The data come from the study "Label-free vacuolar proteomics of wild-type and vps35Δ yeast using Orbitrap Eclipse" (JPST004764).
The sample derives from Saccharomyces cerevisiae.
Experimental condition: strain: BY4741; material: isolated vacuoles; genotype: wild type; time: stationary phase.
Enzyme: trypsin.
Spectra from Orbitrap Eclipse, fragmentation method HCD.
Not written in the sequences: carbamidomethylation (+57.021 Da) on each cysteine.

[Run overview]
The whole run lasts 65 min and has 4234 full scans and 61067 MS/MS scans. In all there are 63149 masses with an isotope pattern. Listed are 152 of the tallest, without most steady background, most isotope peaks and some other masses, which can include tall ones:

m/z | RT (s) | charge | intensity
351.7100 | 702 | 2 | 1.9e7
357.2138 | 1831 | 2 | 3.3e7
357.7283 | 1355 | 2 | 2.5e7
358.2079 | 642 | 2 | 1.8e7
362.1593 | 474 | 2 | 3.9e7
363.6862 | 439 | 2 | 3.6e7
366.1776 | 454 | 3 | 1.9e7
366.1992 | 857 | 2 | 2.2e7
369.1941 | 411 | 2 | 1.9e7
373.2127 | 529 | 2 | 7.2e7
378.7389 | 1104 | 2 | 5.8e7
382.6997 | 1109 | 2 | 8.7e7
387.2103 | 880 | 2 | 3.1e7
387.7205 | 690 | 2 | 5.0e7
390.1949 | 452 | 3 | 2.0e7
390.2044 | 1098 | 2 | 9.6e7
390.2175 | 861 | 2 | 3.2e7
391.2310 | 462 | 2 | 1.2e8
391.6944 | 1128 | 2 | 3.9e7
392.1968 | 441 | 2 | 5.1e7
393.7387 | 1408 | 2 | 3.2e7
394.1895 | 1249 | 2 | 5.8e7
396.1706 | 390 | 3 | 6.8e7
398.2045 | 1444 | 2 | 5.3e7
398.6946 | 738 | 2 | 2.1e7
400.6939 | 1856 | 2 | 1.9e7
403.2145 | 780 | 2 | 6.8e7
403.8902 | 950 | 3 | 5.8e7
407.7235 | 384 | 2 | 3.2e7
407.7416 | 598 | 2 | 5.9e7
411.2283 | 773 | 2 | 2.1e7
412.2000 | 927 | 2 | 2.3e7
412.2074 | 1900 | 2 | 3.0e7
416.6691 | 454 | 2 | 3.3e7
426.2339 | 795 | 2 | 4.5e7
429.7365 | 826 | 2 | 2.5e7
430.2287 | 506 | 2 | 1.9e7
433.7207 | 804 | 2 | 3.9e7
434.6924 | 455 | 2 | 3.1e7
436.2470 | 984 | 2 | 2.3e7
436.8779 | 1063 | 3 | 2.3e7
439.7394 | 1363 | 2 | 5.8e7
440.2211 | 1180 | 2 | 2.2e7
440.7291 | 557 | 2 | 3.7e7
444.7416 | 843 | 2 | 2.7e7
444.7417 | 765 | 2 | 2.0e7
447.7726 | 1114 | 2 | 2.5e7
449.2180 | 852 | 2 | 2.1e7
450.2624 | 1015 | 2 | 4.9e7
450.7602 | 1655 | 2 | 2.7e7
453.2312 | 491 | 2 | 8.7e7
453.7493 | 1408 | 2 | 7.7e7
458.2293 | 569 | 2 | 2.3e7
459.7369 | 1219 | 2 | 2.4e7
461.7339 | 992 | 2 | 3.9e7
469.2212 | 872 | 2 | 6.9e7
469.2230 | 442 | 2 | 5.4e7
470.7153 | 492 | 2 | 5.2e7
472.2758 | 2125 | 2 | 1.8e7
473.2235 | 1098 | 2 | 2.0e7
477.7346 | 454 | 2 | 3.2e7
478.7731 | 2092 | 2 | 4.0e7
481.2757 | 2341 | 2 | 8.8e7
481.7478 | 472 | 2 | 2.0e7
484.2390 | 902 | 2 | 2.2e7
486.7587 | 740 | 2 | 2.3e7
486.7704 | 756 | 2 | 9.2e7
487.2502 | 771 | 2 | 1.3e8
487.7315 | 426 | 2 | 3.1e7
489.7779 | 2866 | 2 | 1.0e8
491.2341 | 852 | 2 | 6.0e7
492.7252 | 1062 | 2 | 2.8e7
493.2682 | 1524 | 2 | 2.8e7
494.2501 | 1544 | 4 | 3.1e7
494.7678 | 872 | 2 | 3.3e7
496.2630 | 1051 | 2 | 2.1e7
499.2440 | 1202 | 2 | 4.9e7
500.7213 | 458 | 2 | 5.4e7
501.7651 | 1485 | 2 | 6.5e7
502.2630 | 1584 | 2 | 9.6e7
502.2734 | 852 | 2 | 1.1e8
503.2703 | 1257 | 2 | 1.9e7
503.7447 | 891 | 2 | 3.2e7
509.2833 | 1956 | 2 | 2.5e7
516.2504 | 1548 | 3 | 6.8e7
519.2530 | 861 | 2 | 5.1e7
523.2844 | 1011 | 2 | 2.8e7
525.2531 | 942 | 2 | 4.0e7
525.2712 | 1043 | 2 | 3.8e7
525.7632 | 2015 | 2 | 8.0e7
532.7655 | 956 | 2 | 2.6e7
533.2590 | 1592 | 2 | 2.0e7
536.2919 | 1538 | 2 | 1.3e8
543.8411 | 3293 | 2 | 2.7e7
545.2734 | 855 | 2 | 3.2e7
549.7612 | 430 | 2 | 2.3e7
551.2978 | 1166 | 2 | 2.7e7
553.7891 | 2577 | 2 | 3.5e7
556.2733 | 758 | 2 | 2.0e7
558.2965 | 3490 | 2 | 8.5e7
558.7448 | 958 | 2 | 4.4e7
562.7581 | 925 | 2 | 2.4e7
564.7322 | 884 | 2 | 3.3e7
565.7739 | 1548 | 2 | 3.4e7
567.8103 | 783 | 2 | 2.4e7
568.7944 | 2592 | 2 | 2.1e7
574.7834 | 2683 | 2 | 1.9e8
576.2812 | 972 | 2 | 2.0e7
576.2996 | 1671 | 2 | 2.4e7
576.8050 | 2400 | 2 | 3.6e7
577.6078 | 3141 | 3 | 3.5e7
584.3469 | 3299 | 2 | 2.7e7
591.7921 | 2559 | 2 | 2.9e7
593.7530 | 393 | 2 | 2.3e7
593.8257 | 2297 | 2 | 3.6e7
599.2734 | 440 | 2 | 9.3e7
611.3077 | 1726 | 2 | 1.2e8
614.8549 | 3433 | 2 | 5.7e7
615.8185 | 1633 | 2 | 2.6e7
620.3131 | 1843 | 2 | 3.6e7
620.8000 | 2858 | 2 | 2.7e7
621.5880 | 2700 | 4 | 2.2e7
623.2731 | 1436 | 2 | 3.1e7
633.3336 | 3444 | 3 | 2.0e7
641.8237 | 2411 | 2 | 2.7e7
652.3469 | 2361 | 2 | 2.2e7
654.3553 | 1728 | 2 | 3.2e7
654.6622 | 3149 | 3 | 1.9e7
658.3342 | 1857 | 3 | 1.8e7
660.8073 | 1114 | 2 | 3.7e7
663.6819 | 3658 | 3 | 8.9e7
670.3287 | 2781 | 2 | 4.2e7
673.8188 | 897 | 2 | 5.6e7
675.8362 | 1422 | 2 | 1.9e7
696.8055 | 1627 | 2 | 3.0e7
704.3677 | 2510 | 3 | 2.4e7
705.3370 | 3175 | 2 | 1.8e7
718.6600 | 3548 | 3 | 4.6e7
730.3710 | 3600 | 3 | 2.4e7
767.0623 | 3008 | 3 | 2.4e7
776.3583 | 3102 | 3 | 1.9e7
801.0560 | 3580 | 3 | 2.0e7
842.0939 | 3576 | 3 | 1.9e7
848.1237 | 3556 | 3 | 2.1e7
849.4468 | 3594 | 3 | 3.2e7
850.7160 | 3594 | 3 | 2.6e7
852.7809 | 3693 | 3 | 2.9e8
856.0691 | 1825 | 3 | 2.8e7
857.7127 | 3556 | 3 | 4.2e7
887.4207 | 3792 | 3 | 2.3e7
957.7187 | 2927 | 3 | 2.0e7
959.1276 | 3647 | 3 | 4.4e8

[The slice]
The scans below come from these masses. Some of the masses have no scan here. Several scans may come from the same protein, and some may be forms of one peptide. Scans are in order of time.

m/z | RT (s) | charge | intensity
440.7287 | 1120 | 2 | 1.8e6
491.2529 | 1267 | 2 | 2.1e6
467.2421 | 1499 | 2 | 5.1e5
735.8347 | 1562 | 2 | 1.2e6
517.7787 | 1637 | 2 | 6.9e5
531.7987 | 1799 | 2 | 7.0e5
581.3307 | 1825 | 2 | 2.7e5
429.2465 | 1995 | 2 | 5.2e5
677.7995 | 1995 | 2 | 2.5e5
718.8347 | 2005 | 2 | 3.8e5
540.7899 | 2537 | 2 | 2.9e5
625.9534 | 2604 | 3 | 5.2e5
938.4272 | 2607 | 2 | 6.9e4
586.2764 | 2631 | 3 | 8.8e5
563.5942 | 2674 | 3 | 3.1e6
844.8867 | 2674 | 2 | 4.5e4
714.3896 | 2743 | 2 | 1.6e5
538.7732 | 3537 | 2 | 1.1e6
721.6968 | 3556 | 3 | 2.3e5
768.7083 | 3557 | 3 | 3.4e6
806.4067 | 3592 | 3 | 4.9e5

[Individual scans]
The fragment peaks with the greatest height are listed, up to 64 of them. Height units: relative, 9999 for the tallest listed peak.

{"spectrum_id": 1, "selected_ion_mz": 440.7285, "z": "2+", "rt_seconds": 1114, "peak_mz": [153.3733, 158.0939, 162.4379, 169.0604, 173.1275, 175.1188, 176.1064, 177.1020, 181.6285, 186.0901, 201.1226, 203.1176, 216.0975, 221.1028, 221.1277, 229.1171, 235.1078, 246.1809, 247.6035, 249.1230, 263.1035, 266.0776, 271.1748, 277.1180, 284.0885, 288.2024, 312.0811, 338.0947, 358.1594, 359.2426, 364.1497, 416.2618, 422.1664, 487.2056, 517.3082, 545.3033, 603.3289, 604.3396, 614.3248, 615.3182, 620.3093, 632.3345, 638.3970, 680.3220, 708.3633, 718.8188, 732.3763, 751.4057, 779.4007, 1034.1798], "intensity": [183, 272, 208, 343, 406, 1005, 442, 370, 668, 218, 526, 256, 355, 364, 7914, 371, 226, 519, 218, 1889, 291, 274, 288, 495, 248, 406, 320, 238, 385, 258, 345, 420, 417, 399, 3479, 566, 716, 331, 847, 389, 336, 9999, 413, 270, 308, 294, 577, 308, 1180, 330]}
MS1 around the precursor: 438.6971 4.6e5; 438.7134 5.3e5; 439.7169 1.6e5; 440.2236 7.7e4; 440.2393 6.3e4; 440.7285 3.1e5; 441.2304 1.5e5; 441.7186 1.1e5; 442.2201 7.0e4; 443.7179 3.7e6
Interpreted peaks: 158.0939: y1-NH3, 175.1188: y1, 221.1277: a2, 235.1078: int. FD-CO, 249.1230: b2, 263.1035: int. FD, 271.1748: y2-NH3, 288.2024: y2, 364.1497: b3, 416.2618: y3, 517.3082: y4, 614.3248: y5-H2O, 632.3345: y5, 779.4007: y6
Best candidate: TFDTQIR (0.99)

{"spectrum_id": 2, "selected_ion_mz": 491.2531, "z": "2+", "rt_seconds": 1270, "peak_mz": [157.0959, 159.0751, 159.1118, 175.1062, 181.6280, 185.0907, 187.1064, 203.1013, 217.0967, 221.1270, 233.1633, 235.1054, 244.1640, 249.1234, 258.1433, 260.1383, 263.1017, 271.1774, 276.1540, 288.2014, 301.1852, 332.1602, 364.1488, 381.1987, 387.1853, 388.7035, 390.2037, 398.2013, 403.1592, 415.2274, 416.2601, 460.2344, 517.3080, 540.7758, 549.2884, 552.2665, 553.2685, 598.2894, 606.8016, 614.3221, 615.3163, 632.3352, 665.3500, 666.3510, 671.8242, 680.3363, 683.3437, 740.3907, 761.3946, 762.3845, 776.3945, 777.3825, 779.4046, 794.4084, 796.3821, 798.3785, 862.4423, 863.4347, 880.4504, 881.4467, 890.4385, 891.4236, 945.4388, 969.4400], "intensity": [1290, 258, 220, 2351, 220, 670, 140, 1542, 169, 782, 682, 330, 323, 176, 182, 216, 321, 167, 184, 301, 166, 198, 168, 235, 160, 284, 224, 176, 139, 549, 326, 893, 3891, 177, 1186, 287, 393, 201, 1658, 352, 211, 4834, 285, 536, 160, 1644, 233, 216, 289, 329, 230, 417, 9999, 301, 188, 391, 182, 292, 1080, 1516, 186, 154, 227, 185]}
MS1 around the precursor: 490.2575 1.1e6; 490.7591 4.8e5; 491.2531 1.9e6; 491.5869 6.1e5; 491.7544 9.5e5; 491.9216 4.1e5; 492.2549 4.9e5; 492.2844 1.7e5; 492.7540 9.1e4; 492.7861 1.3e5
Relative to scan 1, the neutral mass is about 101.05 Da heavier. The peaks in common include that scan's y2, y3, y4, y5 and y6.
Interpreted peaks: 175.1062: a2, 185.0907: b2-H2O, 203.1013: b2, 221.1270: int. TF-CO, 235.1054: int. FD-CO, 249.1234: int. TF, 263.1017: int. FD, 271.1774: y2-NH3, 288.2014: y2, 332.1602: b3-H2O, 364.1488: int. TFD, 381.1987: y6-H2O 2+, 390.2037: y6 2+, 416.2601: y3, 517.3080: y4, 614.3221: y5-H2O, 615.3163: y5-NH3, 632.3352: y5, 761.3946: y6-H2O, 762.3845: y6-NH3, 779.4046: y6, 862.4423: y7-H2O, 880.4504: y7
Best candidate: TTFDTQIR (0.99)

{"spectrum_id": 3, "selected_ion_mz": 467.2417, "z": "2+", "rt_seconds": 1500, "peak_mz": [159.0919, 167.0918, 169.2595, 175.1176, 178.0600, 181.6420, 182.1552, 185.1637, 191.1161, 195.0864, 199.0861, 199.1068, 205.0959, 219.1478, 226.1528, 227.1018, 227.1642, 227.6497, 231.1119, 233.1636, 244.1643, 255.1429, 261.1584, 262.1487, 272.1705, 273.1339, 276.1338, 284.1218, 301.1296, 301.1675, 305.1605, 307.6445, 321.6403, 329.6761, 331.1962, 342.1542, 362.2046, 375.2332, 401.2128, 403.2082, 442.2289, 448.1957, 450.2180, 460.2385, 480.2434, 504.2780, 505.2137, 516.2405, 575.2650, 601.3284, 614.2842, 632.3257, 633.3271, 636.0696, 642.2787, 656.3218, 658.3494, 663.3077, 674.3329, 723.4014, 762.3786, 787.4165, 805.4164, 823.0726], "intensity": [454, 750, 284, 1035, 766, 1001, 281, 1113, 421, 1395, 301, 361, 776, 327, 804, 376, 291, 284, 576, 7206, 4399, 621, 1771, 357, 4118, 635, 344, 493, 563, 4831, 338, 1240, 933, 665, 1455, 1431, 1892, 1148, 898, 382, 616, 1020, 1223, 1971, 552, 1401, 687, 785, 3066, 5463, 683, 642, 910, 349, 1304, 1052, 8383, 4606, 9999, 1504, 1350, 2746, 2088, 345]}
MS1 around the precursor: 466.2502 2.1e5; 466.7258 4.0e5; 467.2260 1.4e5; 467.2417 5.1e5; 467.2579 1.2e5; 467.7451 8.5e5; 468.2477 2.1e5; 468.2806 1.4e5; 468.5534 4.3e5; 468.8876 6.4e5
Interpreted peaks: 175.1176: y1, 262.1487: y2, 276.1338: b3, 284.1218: int. GPE, 301.1675: y5 2+, 329.6761: y6 2+, 375.2332: y3, 403.2082: y7 2+, 504.2780: y4, 601.3284: y5, 658.3494: y6, 787.4165: y7-H2O, 805.4164: y7
Best candidate: GAFGPELSR (0.99)

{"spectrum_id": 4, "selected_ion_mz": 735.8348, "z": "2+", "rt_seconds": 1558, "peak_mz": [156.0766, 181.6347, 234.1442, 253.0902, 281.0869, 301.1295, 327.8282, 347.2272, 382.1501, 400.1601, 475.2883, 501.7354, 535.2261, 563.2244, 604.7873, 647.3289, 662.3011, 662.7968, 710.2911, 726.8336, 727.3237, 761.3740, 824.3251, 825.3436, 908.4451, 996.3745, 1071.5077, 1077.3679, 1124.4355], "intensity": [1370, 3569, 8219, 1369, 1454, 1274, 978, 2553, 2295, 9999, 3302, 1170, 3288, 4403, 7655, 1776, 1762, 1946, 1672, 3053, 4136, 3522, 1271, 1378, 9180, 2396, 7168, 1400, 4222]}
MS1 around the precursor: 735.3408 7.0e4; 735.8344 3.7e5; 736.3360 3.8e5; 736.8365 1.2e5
Interpreted peaks: 234.1442: y2, 253.0902: int. DH, 301.1295: int. HY, 347.2272: y3, 382.1501: b3-H2O, 400.1601: b3, 475.2883: y4, 535.2261: a4, 563.2244: b4, 604.7873: y10 2+, 647.3289: y6, 662.3011: y11 2+, 662.7968: y11 2+ iso1, 710.2911: b5, 726.8336: p-H2O 2+, 727.3237: p-NH3 2+, 761.3740: y7, 824.3251: b6, 908.4451: y8, 996.3745: b8, 1071.5077: y9, 1124.4355: b9
Best candidate: FDHYFNGDQISK (0.99)

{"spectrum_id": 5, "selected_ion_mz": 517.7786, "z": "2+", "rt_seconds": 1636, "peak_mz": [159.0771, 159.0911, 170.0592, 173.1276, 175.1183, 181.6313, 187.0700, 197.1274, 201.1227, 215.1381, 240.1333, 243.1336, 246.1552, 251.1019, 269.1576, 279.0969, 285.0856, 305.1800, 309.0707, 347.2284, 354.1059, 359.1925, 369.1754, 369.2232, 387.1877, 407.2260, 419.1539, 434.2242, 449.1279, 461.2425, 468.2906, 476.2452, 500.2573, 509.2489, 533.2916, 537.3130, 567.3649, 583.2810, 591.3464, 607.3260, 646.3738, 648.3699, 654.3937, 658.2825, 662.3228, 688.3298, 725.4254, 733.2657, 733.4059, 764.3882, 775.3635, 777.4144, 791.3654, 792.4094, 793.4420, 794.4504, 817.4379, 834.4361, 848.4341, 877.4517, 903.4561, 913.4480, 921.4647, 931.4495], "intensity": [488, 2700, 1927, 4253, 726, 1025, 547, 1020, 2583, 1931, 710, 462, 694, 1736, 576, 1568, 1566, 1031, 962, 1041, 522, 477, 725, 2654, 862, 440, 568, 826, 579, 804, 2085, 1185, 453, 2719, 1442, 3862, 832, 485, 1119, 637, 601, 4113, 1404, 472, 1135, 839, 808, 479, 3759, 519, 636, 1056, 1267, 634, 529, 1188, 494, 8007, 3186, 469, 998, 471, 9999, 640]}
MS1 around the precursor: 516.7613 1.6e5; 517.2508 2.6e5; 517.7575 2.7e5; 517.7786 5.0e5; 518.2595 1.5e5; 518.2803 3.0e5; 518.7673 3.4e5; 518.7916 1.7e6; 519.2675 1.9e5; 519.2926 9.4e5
Interpreted peaks: 173.1276: a2, 201.1227: b2, 240.1333: b3-H2O, 347.2284: y3, 359.1925: a4, 369.1754: b4-H2O, 387.1877: b4, 461.2425: y9 2+, 591.3464: y5, 648.3699: y6, 688.3298: b7, 777.4144: y7, 834.4361: y8, 903.4561: y9-H2O, 921.4647: y9
Best candidate: LSGEGPFTVK (0.99)

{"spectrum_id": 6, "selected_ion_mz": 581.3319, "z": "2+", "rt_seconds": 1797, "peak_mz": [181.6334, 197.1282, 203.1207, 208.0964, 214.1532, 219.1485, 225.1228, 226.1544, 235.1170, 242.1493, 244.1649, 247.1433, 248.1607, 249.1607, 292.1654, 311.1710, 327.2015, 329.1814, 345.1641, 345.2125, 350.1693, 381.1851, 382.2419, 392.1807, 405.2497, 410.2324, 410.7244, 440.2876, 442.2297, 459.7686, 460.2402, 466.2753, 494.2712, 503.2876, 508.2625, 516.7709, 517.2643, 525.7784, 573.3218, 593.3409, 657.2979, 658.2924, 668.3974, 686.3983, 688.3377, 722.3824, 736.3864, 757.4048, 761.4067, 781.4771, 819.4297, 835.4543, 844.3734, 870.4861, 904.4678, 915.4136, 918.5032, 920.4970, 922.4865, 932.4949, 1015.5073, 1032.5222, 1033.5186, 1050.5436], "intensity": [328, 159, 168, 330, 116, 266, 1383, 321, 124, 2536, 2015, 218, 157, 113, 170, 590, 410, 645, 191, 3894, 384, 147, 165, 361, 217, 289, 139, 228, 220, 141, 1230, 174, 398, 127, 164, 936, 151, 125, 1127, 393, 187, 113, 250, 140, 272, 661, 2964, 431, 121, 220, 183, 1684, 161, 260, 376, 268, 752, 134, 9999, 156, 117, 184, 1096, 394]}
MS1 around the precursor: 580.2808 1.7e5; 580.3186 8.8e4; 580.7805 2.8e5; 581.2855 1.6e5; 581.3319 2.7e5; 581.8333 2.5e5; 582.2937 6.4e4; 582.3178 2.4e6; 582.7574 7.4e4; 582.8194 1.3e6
Interpreted peaks: 226.1544: y2-H2O, 244.1649: y2, 381.1851: b4, 382.2419: y7-H2O 2+, 440.2876: y4, 459.7686: y8 2+, 466.2753: a5, 494.2712: b5, 503.2876: y9 2+, 593.3409: b6, 668.3974: y6, 722.3824: b7, 781.4771: y7, 819.4297: b8, 918.5032: b9
Best candidate: VGSHLVEPVPK (0.90)

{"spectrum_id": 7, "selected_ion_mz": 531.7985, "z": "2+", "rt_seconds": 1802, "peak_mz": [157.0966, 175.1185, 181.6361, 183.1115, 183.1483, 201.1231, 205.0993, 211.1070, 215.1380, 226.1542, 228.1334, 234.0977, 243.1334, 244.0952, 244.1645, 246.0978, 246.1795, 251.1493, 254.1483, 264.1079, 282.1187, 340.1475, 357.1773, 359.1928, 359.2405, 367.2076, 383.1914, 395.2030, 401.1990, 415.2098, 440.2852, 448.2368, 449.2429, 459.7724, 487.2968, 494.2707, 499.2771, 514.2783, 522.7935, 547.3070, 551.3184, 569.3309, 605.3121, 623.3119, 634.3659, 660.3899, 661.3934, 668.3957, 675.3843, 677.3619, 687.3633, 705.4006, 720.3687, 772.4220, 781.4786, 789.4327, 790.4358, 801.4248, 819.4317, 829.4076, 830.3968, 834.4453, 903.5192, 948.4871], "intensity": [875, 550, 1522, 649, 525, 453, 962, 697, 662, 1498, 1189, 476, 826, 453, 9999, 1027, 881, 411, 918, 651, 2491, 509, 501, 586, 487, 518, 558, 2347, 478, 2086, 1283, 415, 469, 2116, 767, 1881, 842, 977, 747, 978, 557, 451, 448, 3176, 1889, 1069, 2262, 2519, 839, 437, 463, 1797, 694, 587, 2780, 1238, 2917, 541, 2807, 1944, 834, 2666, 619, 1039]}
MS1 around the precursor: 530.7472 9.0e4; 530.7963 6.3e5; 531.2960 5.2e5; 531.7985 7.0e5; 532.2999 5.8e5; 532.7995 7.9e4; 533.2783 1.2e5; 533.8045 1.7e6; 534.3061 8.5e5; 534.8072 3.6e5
Relative to scan 6, the neutral mass is about 99.07 Da lighter. Recurring here: scan 6's y2, y4, y6, y7 and y8 2+. Moved by the same mass: scan 6's b4 to 282.1187 (b3 here), b5 to 395.2030 (b4 here), b6 to 494.2707 (b5 here), b7 to 623.3119 (b6 here), b8 to 720.3687 (b7 here).
Interpreted peaks: 226.1542: y2-H2O, 244.1645: y2, 251.1493: int. HL, 264.1079: b3-H2O, 282.1187: b3, 367.2076: a4, 395.2030: b4, 440.2852: y4, 459.7724: y8 2+, 494.2707: b5, 522.7935: p-H2O 2+, 551.3184: y5-H2O, 569.3309: y5, 623.3119: b6, 668.3957: y6, 720.3687: b7, 781.4786: y7, 801.4248: b8-H2O, 819.4317: b8
Best candidate: GSHLVEPVPK (0.99)

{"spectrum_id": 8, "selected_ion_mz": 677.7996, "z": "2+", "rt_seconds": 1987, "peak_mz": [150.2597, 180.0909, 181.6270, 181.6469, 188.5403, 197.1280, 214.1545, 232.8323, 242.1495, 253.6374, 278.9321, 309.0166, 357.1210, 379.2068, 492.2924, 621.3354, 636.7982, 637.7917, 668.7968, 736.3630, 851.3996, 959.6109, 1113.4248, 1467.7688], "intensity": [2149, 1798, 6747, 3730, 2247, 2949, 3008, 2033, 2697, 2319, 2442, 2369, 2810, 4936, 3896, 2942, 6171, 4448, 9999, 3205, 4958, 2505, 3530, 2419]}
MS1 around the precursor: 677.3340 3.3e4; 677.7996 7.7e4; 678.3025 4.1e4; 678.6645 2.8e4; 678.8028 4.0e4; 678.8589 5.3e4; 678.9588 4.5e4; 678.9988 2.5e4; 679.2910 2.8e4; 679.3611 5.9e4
Interpreted peaks: 214.1545: a2, 242.1495: b2, 379.2068: y3, 492.2924: y4, 621.3354: y5, 668.7968: p-H2O 2+, 736.3630: y6
Best candidate: QLDM[Oxidation]DDEIGFR (0.99)

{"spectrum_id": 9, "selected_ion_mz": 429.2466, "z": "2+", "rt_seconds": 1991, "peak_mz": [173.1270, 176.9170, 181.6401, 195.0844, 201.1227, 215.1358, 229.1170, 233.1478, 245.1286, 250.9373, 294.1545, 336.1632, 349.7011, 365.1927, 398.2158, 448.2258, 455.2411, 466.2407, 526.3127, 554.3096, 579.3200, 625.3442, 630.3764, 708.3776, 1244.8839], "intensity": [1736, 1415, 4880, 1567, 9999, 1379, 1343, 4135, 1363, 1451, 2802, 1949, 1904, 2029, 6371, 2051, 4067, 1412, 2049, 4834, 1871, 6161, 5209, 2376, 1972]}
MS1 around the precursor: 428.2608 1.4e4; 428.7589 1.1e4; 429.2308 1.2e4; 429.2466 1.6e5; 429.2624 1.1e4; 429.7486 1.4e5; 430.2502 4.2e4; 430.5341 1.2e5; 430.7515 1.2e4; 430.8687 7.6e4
Interpreted peaks: 215.1358: y2-H2O, 233.1478: y2, 294.1545: int. HGV, 365.1927: int. HGVA, 398.2158: b3, 455.2411: b4, 526.3127: a5, 554.3096: b5, 579.3200: y6-H2O, 625.3442: b6, 708.3776: b7-H2O
Best candidate: FIHGVATL (0.98)

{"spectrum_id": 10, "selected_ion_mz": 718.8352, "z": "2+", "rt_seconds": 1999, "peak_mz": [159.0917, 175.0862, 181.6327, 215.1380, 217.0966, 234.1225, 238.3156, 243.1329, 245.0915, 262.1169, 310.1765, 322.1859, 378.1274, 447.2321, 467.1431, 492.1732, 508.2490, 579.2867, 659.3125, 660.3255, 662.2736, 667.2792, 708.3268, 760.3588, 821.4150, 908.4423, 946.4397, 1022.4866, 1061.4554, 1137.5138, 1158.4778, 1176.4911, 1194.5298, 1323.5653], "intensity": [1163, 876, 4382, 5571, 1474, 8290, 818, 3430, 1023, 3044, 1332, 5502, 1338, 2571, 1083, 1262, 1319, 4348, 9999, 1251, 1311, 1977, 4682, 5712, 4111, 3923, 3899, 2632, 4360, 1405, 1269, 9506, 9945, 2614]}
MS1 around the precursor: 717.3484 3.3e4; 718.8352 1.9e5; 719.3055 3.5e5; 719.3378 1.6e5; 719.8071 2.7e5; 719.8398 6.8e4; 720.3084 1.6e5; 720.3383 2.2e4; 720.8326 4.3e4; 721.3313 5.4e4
Interpreted peaks: 215.1380: a2, 243.1329: b2, 322.1859: y2, 508.2490: y4, 579.2867: y5, 708.3268: y6, 821.4150: y7, 908.4423: y8, 1022.4866: y9, 1137.5138: y10, 1194.5298: y11, 1323.5653: y12
Best candidate: IEGDNSLEAADFR (0.99)

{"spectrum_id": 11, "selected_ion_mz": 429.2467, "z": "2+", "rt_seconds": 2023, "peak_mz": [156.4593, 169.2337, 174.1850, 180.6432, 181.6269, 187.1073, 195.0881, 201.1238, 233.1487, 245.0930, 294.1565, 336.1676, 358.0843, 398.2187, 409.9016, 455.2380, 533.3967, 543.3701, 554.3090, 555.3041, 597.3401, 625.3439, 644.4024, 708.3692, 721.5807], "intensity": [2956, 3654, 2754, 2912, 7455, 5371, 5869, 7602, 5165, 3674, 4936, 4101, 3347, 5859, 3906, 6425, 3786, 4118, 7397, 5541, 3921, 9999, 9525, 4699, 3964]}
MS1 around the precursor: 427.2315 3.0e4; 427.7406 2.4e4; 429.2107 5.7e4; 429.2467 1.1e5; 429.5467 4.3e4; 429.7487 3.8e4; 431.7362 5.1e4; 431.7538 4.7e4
Same precursor as scan 9. Shared peaks include that scan's b3, b4, b5, b6 and y2.
Interpreted peaks: 233.1487: y2, 294.1565: int. HGV, 398.2187: b3, 455.2380: b4, 554.3090: b5, 597.3401: y6, 625.3439: b6
Best candidate: FIHGVATL (0.98)

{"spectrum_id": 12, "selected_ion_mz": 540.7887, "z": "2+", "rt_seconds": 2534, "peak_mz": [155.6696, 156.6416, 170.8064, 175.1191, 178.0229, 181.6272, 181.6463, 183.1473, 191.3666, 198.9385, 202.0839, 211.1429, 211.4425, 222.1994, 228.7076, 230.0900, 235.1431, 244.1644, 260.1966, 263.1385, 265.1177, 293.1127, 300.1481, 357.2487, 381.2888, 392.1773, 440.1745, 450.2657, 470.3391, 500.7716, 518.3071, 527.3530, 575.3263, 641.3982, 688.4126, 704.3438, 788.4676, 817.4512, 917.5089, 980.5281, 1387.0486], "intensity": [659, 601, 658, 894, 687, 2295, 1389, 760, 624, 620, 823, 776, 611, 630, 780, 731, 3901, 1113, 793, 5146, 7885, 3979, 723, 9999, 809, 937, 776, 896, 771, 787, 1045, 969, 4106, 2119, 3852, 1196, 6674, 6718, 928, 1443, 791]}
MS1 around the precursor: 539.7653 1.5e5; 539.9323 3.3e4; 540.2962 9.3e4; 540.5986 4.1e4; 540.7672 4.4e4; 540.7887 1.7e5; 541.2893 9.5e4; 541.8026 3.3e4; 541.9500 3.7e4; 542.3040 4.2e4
Interpreted peaks: 183.1473: int. IP-CO, 211.1429: int. IP, 260.1966: y2, 265.1177: a2, 293.1127: b2, 357.2487: y3, 527.3530: y5, 641.3982: y6, 788.4676: y7, 917.5089: y8
Best candidate: YEFNGIPLK (0.99)

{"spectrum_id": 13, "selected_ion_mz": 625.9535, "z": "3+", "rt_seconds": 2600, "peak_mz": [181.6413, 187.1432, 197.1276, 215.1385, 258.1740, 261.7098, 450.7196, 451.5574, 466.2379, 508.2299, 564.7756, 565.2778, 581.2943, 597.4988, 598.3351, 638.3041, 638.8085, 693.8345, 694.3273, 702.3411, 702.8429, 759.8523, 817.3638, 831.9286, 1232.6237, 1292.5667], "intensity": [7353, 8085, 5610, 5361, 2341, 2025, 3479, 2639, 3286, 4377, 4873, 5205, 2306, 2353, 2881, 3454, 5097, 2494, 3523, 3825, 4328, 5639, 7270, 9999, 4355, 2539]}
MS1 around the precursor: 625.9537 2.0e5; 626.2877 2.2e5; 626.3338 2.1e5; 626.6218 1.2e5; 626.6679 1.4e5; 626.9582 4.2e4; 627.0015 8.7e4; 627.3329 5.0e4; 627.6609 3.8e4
Interpreted peaks: 215.1385: a2, 450.7196: y6 2+, 466.2379: y3, 508.2299: y7 2+, 564.7756: y8 2+, 565.2778: y8 2+ iso1, 638.3041: y9 2+, 638.8085: y9 2+ iso1, 693.8345: y10-NH3 2+, 702.3411: y10 2+, 702.8429: y10 2+ iso1, 759.8523: y11 2+, 817.3638: y12 2+
Best candidate: ELDDQFIDRYDQYR (0.99)

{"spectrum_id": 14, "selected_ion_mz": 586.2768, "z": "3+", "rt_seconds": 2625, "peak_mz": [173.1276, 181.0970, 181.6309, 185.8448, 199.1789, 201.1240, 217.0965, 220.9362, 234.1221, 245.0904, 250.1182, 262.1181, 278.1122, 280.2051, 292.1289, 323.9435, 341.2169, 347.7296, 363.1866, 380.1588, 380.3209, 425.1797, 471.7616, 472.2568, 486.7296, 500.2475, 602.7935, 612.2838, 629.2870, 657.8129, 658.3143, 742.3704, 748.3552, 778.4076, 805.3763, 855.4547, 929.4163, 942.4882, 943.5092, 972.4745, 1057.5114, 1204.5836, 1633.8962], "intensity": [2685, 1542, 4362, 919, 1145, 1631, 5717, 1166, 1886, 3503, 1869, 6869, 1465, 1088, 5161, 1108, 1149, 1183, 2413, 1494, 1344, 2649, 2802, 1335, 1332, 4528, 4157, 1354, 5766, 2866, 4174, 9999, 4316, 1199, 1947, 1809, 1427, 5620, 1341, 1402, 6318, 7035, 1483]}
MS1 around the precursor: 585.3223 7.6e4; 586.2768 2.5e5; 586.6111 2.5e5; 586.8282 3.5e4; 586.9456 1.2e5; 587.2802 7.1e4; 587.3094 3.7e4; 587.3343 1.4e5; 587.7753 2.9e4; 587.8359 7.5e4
Interpreted peaks: 173.1276: int. SI-CO, 201.1240: int. SI, 234.1221: a2, 245.0904: b2-NH3, 250.1182: int. NY-CO, 262.1181: b2, 278.1122: int. NY, 292.1289: int. YQ, 363.1866: y3, 425.1797: b3, 500.2475: y4, 602.7935: y10 2+, 629.2870: y5, 657.8129: y11-H2O 2+, 658.3143: y11-NH3 2+, 742.3704: y6, 748.3552: y12 2+, 805.3763: y13 2+, 855.4547: y7, 942.4882: y8, 1057.5114: y9, 1204.5836: y10
Best candidate: FNYQFDSIIEHSEK (0.99)

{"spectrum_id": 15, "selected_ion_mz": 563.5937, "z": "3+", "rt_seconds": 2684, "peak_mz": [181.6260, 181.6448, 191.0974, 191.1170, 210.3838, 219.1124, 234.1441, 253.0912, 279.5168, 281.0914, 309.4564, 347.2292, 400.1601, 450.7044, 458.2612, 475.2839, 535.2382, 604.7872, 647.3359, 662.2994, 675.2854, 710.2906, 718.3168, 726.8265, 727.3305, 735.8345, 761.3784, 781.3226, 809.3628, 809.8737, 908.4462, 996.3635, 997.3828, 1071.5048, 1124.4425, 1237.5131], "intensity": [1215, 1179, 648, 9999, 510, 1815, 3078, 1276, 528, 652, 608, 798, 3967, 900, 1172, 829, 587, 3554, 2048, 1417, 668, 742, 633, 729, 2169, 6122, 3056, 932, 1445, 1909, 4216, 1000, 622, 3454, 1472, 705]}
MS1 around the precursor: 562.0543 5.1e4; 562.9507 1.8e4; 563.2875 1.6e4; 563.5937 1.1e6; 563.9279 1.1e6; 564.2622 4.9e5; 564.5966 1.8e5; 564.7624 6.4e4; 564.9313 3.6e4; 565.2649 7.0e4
Against scan 4, the neutral mass is about 218.10 Da heavier. The peaks in common include scan 4's y3, y4, y6, y7, y8, y9, y10 2+ and y11 2+. Moved by the same mass: scan 4's b4 to 781.3226 (b6 here).
Interpreted peaks: 191.1170: a2, 219.1124: b2, 234.1441: y2, 253.0912: int. DH, 347.2292: y3, 400.1601: int. FDH, 458.2612: y4-NH3, 475.2839: y4, 604.7872: y10 2+, 647.3359: y6, 662.2994: y11 2+, 726.8265: y12-H2O 2+, 735.8345: y12 2+, 761.3784: y7, 781.3226: b6, 809.3628: y13 2+, 908.4462: y8, 1071.5048: y9
Best candidate: AFFDHYFNGDQISK (0.99)

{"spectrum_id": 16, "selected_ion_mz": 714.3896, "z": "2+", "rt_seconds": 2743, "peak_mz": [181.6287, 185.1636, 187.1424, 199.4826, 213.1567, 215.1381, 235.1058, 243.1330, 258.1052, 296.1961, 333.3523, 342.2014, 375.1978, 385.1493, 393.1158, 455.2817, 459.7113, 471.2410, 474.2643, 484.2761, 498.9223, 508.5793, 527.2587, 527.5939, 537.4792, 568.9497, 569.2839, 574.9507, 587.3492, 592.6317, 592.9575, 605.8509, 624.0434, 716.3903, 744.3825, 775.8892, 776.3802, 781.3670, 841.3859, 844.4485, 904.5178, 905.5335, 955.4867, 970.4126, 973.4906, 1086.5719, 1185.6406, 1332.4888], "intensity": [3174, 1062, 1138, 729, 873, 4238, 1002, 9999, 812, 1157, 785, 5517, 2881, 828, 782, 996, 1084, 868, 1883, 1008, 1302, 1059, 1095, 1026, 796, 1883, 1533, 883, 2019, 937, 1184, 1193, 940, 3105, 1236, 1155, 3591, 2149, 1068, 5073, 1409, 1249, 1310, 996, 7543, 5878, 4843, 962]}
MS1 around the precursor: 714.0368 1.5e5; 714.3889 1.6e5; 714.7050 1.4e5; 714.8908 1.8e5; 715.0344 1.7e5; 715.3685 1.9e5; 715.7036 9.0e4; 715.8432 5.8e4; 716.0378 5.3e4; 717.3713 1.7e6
Interpreted peaks: 185.1636: int. VL-CO, 213.1567: int. VL, 215.1381: a2, 243.1330: b2, 258.1052: int. EQ, 342.2014: b3, 375.1978: y3, 455.2817: b4, 471.2410: int. EVLE, 474.2643: y4, 587.3492: y5, 716.3903: y6, 844.4485: y7, 955.4867: y8-H2O, 973.4906: y8, 1086.5719: y9, 1185.6406: y10
Best candidate: IEVLEQELVRAE (0.99)

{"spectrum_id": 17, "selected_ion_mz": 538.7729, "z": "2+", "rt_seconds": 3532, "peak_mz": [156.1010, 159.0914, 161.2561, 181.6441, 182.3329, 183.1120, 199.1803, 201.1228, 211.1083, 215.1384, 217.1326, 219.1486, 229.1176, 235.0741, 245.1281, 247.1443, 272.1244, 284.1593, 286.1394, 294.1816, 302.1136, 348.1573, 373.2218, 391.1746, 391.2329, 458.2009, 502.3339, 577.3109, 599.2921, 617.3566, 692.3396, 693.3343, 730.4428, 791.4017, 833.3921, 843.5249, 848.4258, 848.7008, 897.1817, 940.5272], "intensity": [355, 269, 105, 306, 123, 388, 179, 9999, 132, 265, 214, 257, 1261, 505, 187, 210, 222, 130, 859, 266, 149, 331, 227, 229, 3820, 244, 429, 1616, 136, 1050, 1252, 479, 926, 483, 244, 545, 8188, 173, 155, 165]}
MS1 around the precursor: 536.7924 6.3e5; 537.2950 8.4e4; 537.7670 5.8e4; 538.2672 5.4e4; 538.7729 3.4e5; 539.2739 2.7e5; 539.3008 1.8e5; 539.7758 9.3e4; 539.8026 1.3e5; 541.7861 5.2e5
Interpreted peaks: 159.0914: imm W, 201.1228: a2, 211.1083: b2-H2O, 217.1326: int. PF-CO, 229.1176: b2, 245.1281: int. PF, 272.1244: int. GVD, 286.1394: b3, 294.1816: y2, 302.1136: int. DW, 373.2218: y3-H2O, 391.2329: y3, 458.2009: int. GVDW, 577.3109: y4, 692.3396: y5, 791.4017: y6, 848.4258: y7
Best candidate: DIGVDWPFK (0.99)

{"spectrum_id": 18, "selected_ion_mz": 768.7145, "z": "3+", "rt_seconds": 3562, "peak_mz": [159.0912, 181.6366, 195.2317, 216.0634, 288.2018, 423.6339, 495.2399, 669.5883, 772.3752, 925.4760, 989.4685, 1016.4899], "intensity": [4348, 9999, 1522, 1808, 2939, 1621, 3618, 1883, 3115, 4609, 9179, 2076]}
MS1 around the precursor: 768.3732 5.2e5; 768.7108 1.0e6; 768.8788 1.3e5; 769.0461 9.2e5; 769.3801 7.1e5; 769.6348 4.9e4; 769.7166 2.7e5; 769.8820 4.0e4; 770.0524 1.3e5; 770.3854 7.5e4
Interpreted peaks: 159.0912: imm W, 288.2018: y2, 495.2399: y8 2+, 772.3752: b7, 925.4760: y8-CH4SO, 989.4685: y8, 1016.4899: b9
Best candidate: NDKVDSIPFWLPQM[Oxidation]DVDIR (0.60); another sequence or form (0.40)

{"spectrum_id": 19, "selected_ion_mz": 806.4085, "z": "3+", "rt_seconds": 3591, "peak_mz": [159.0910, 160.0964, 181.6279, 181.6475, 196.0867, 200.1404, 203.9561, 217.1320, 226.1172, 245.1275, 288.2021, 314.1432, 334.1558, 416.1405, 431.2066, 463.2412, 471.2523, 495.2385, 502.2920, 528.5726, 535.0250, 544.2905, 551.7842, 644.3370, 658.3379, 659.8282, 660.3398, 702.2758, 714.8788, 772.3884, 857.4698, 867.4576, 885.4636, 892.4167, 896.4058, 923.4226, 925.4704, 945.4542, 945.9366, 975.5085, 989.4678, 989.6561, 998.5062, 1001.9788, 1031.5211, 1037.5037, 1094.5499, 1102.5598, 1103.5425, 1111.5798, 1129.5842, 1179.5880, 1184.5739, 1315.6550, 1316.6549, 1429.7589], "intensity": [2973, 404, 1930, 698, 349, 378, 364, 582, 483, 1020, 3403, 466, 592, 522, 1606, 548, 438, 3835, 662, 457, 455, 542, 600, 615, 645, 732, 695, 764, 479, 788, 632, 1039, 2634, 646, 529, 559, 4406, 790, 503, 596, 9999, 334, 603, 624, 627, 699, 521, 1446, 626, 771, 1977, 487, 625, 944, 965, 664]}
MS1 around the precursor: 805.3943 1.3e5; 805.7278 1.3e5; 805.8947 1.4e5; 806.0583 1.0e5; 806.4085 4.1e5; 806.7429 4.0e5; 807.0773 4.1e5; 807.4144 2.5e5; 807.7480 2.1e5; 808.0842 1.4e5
Interpreted peaks: 159.0910: imm W, 160.0964: imm W iso1, 200.1404: a2, 217.1320: int. PF-CO, 226.1172: int. PQ, 245.1275: int. PF, 288.2021: y2, 334.1558: int. FW, 431.2066: int. PFW, 463.2412: y8-CH4SO 2+, 471.2523: b4, 495.2385: y8 2+, 502.2920: y4, 544.2905: int. IPFW, 551.7842: y9 2+, 658.3379: b11 2+, 702.2758: int. PQM[Oxidation]DVD, 714.8788: b12 2+, 772.3884: b7, 857.4698: a8, 867.4576: b8-H2O, 885.4636: b8, 892.4167: y7, 925.4704: y8-CH4SO, 989.4678: y8, 1102.5598: y9, 1111.5798: b10-H2O, 1129.5842: b10, 1315.6550: b11, 1316.6549: b11 iso1
Best candidate: LNDKVDSIPFWLPQM[Oxidation]DVDIR (0.90)

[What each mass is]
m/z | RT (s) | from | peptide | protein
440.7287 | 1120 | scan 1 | TFDTQIR | VTC4
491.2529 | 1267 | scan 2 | TTFDTQIR | VTC4
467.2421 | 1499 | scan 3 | GAFGPELSR | PIL1
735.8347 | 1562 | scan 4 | FDHYFNGDQISK | VTC4
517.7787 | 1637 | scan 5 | LSGEGPFTVK | POM152
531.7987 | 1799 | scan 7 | GSHLVEPVPK | VTC4
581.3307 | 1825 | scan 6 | VGSHLVEPVPK | VTC4
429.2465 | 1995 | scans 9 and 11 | FIHGVATL | VTC4
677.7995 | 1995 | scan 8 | QLDM[Oxidation]DDEIGFR | FKS1 (or a close relative)
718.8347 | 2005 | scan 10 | IEGDNSLEAADFR | FKS1 (or a close relative)
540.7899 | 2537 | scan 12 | YEFNGIPLK | POM152
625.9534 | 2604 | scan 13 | ELDDQFIDRYDQYR | PIL1
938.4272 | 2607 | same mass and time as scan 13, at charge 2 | ELDDQFIDRYDQYR | PIL1
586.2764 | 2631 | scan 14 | FNYQFDSIIEHSEK | PIL1
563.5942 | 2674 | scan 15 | AFFDHYFNGDQISK | VTC4
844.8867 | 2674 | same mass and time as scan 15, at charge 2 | AFFDHYFNGDQISK | VTC4
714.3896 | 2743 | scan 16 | IEVLEQELVRAE | PIL1
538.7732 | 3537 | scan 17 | DIGVDWPFK | VTC4
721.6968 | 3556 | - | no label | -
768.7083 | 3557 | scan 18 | NDKVDSIPFWLPQM[Oxidation]DVDIR (uncertain) | VTC4, if the peptide is right
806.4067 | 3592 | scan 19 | LNDKVDSIPFWLPQM[Oxidation]DVDIR | VTC4

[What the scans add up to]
- Scans 1, 2, 4, 6, 7, 9, 11, 15, 17 and 19: 9 peptides of Vacuolar transporter chaperone complex subunit 4 (VTC4, P47075). These scans cover residues 402-410, 445-455, 459-486, 581-594 and 599-606 of its 721 residues. Scan 18 may belong here too.
- Scans 3, 13, 14 and 16: 4 peptides of Sphingolipid long chain base-responsive protein PIL1 (PIL1, P53252). These scans cover residues 48-56, 113-126, 166-177 and 199-212 of its 339 residues.
- Scans 5 and 12: 2 peptides of Nucleoporin POM152 (POM152, P39685). These scans cover residues 849-858 and 1178-1186 of its 1337 residues.
- Scans 8 and 10: 2 peptides of 1,3-beta-glucan synthase component FKS1 (FKS1, P38631). These scans cover residues 229-239 and 276-288 of its 1876 residues. Each could also come from a close relative.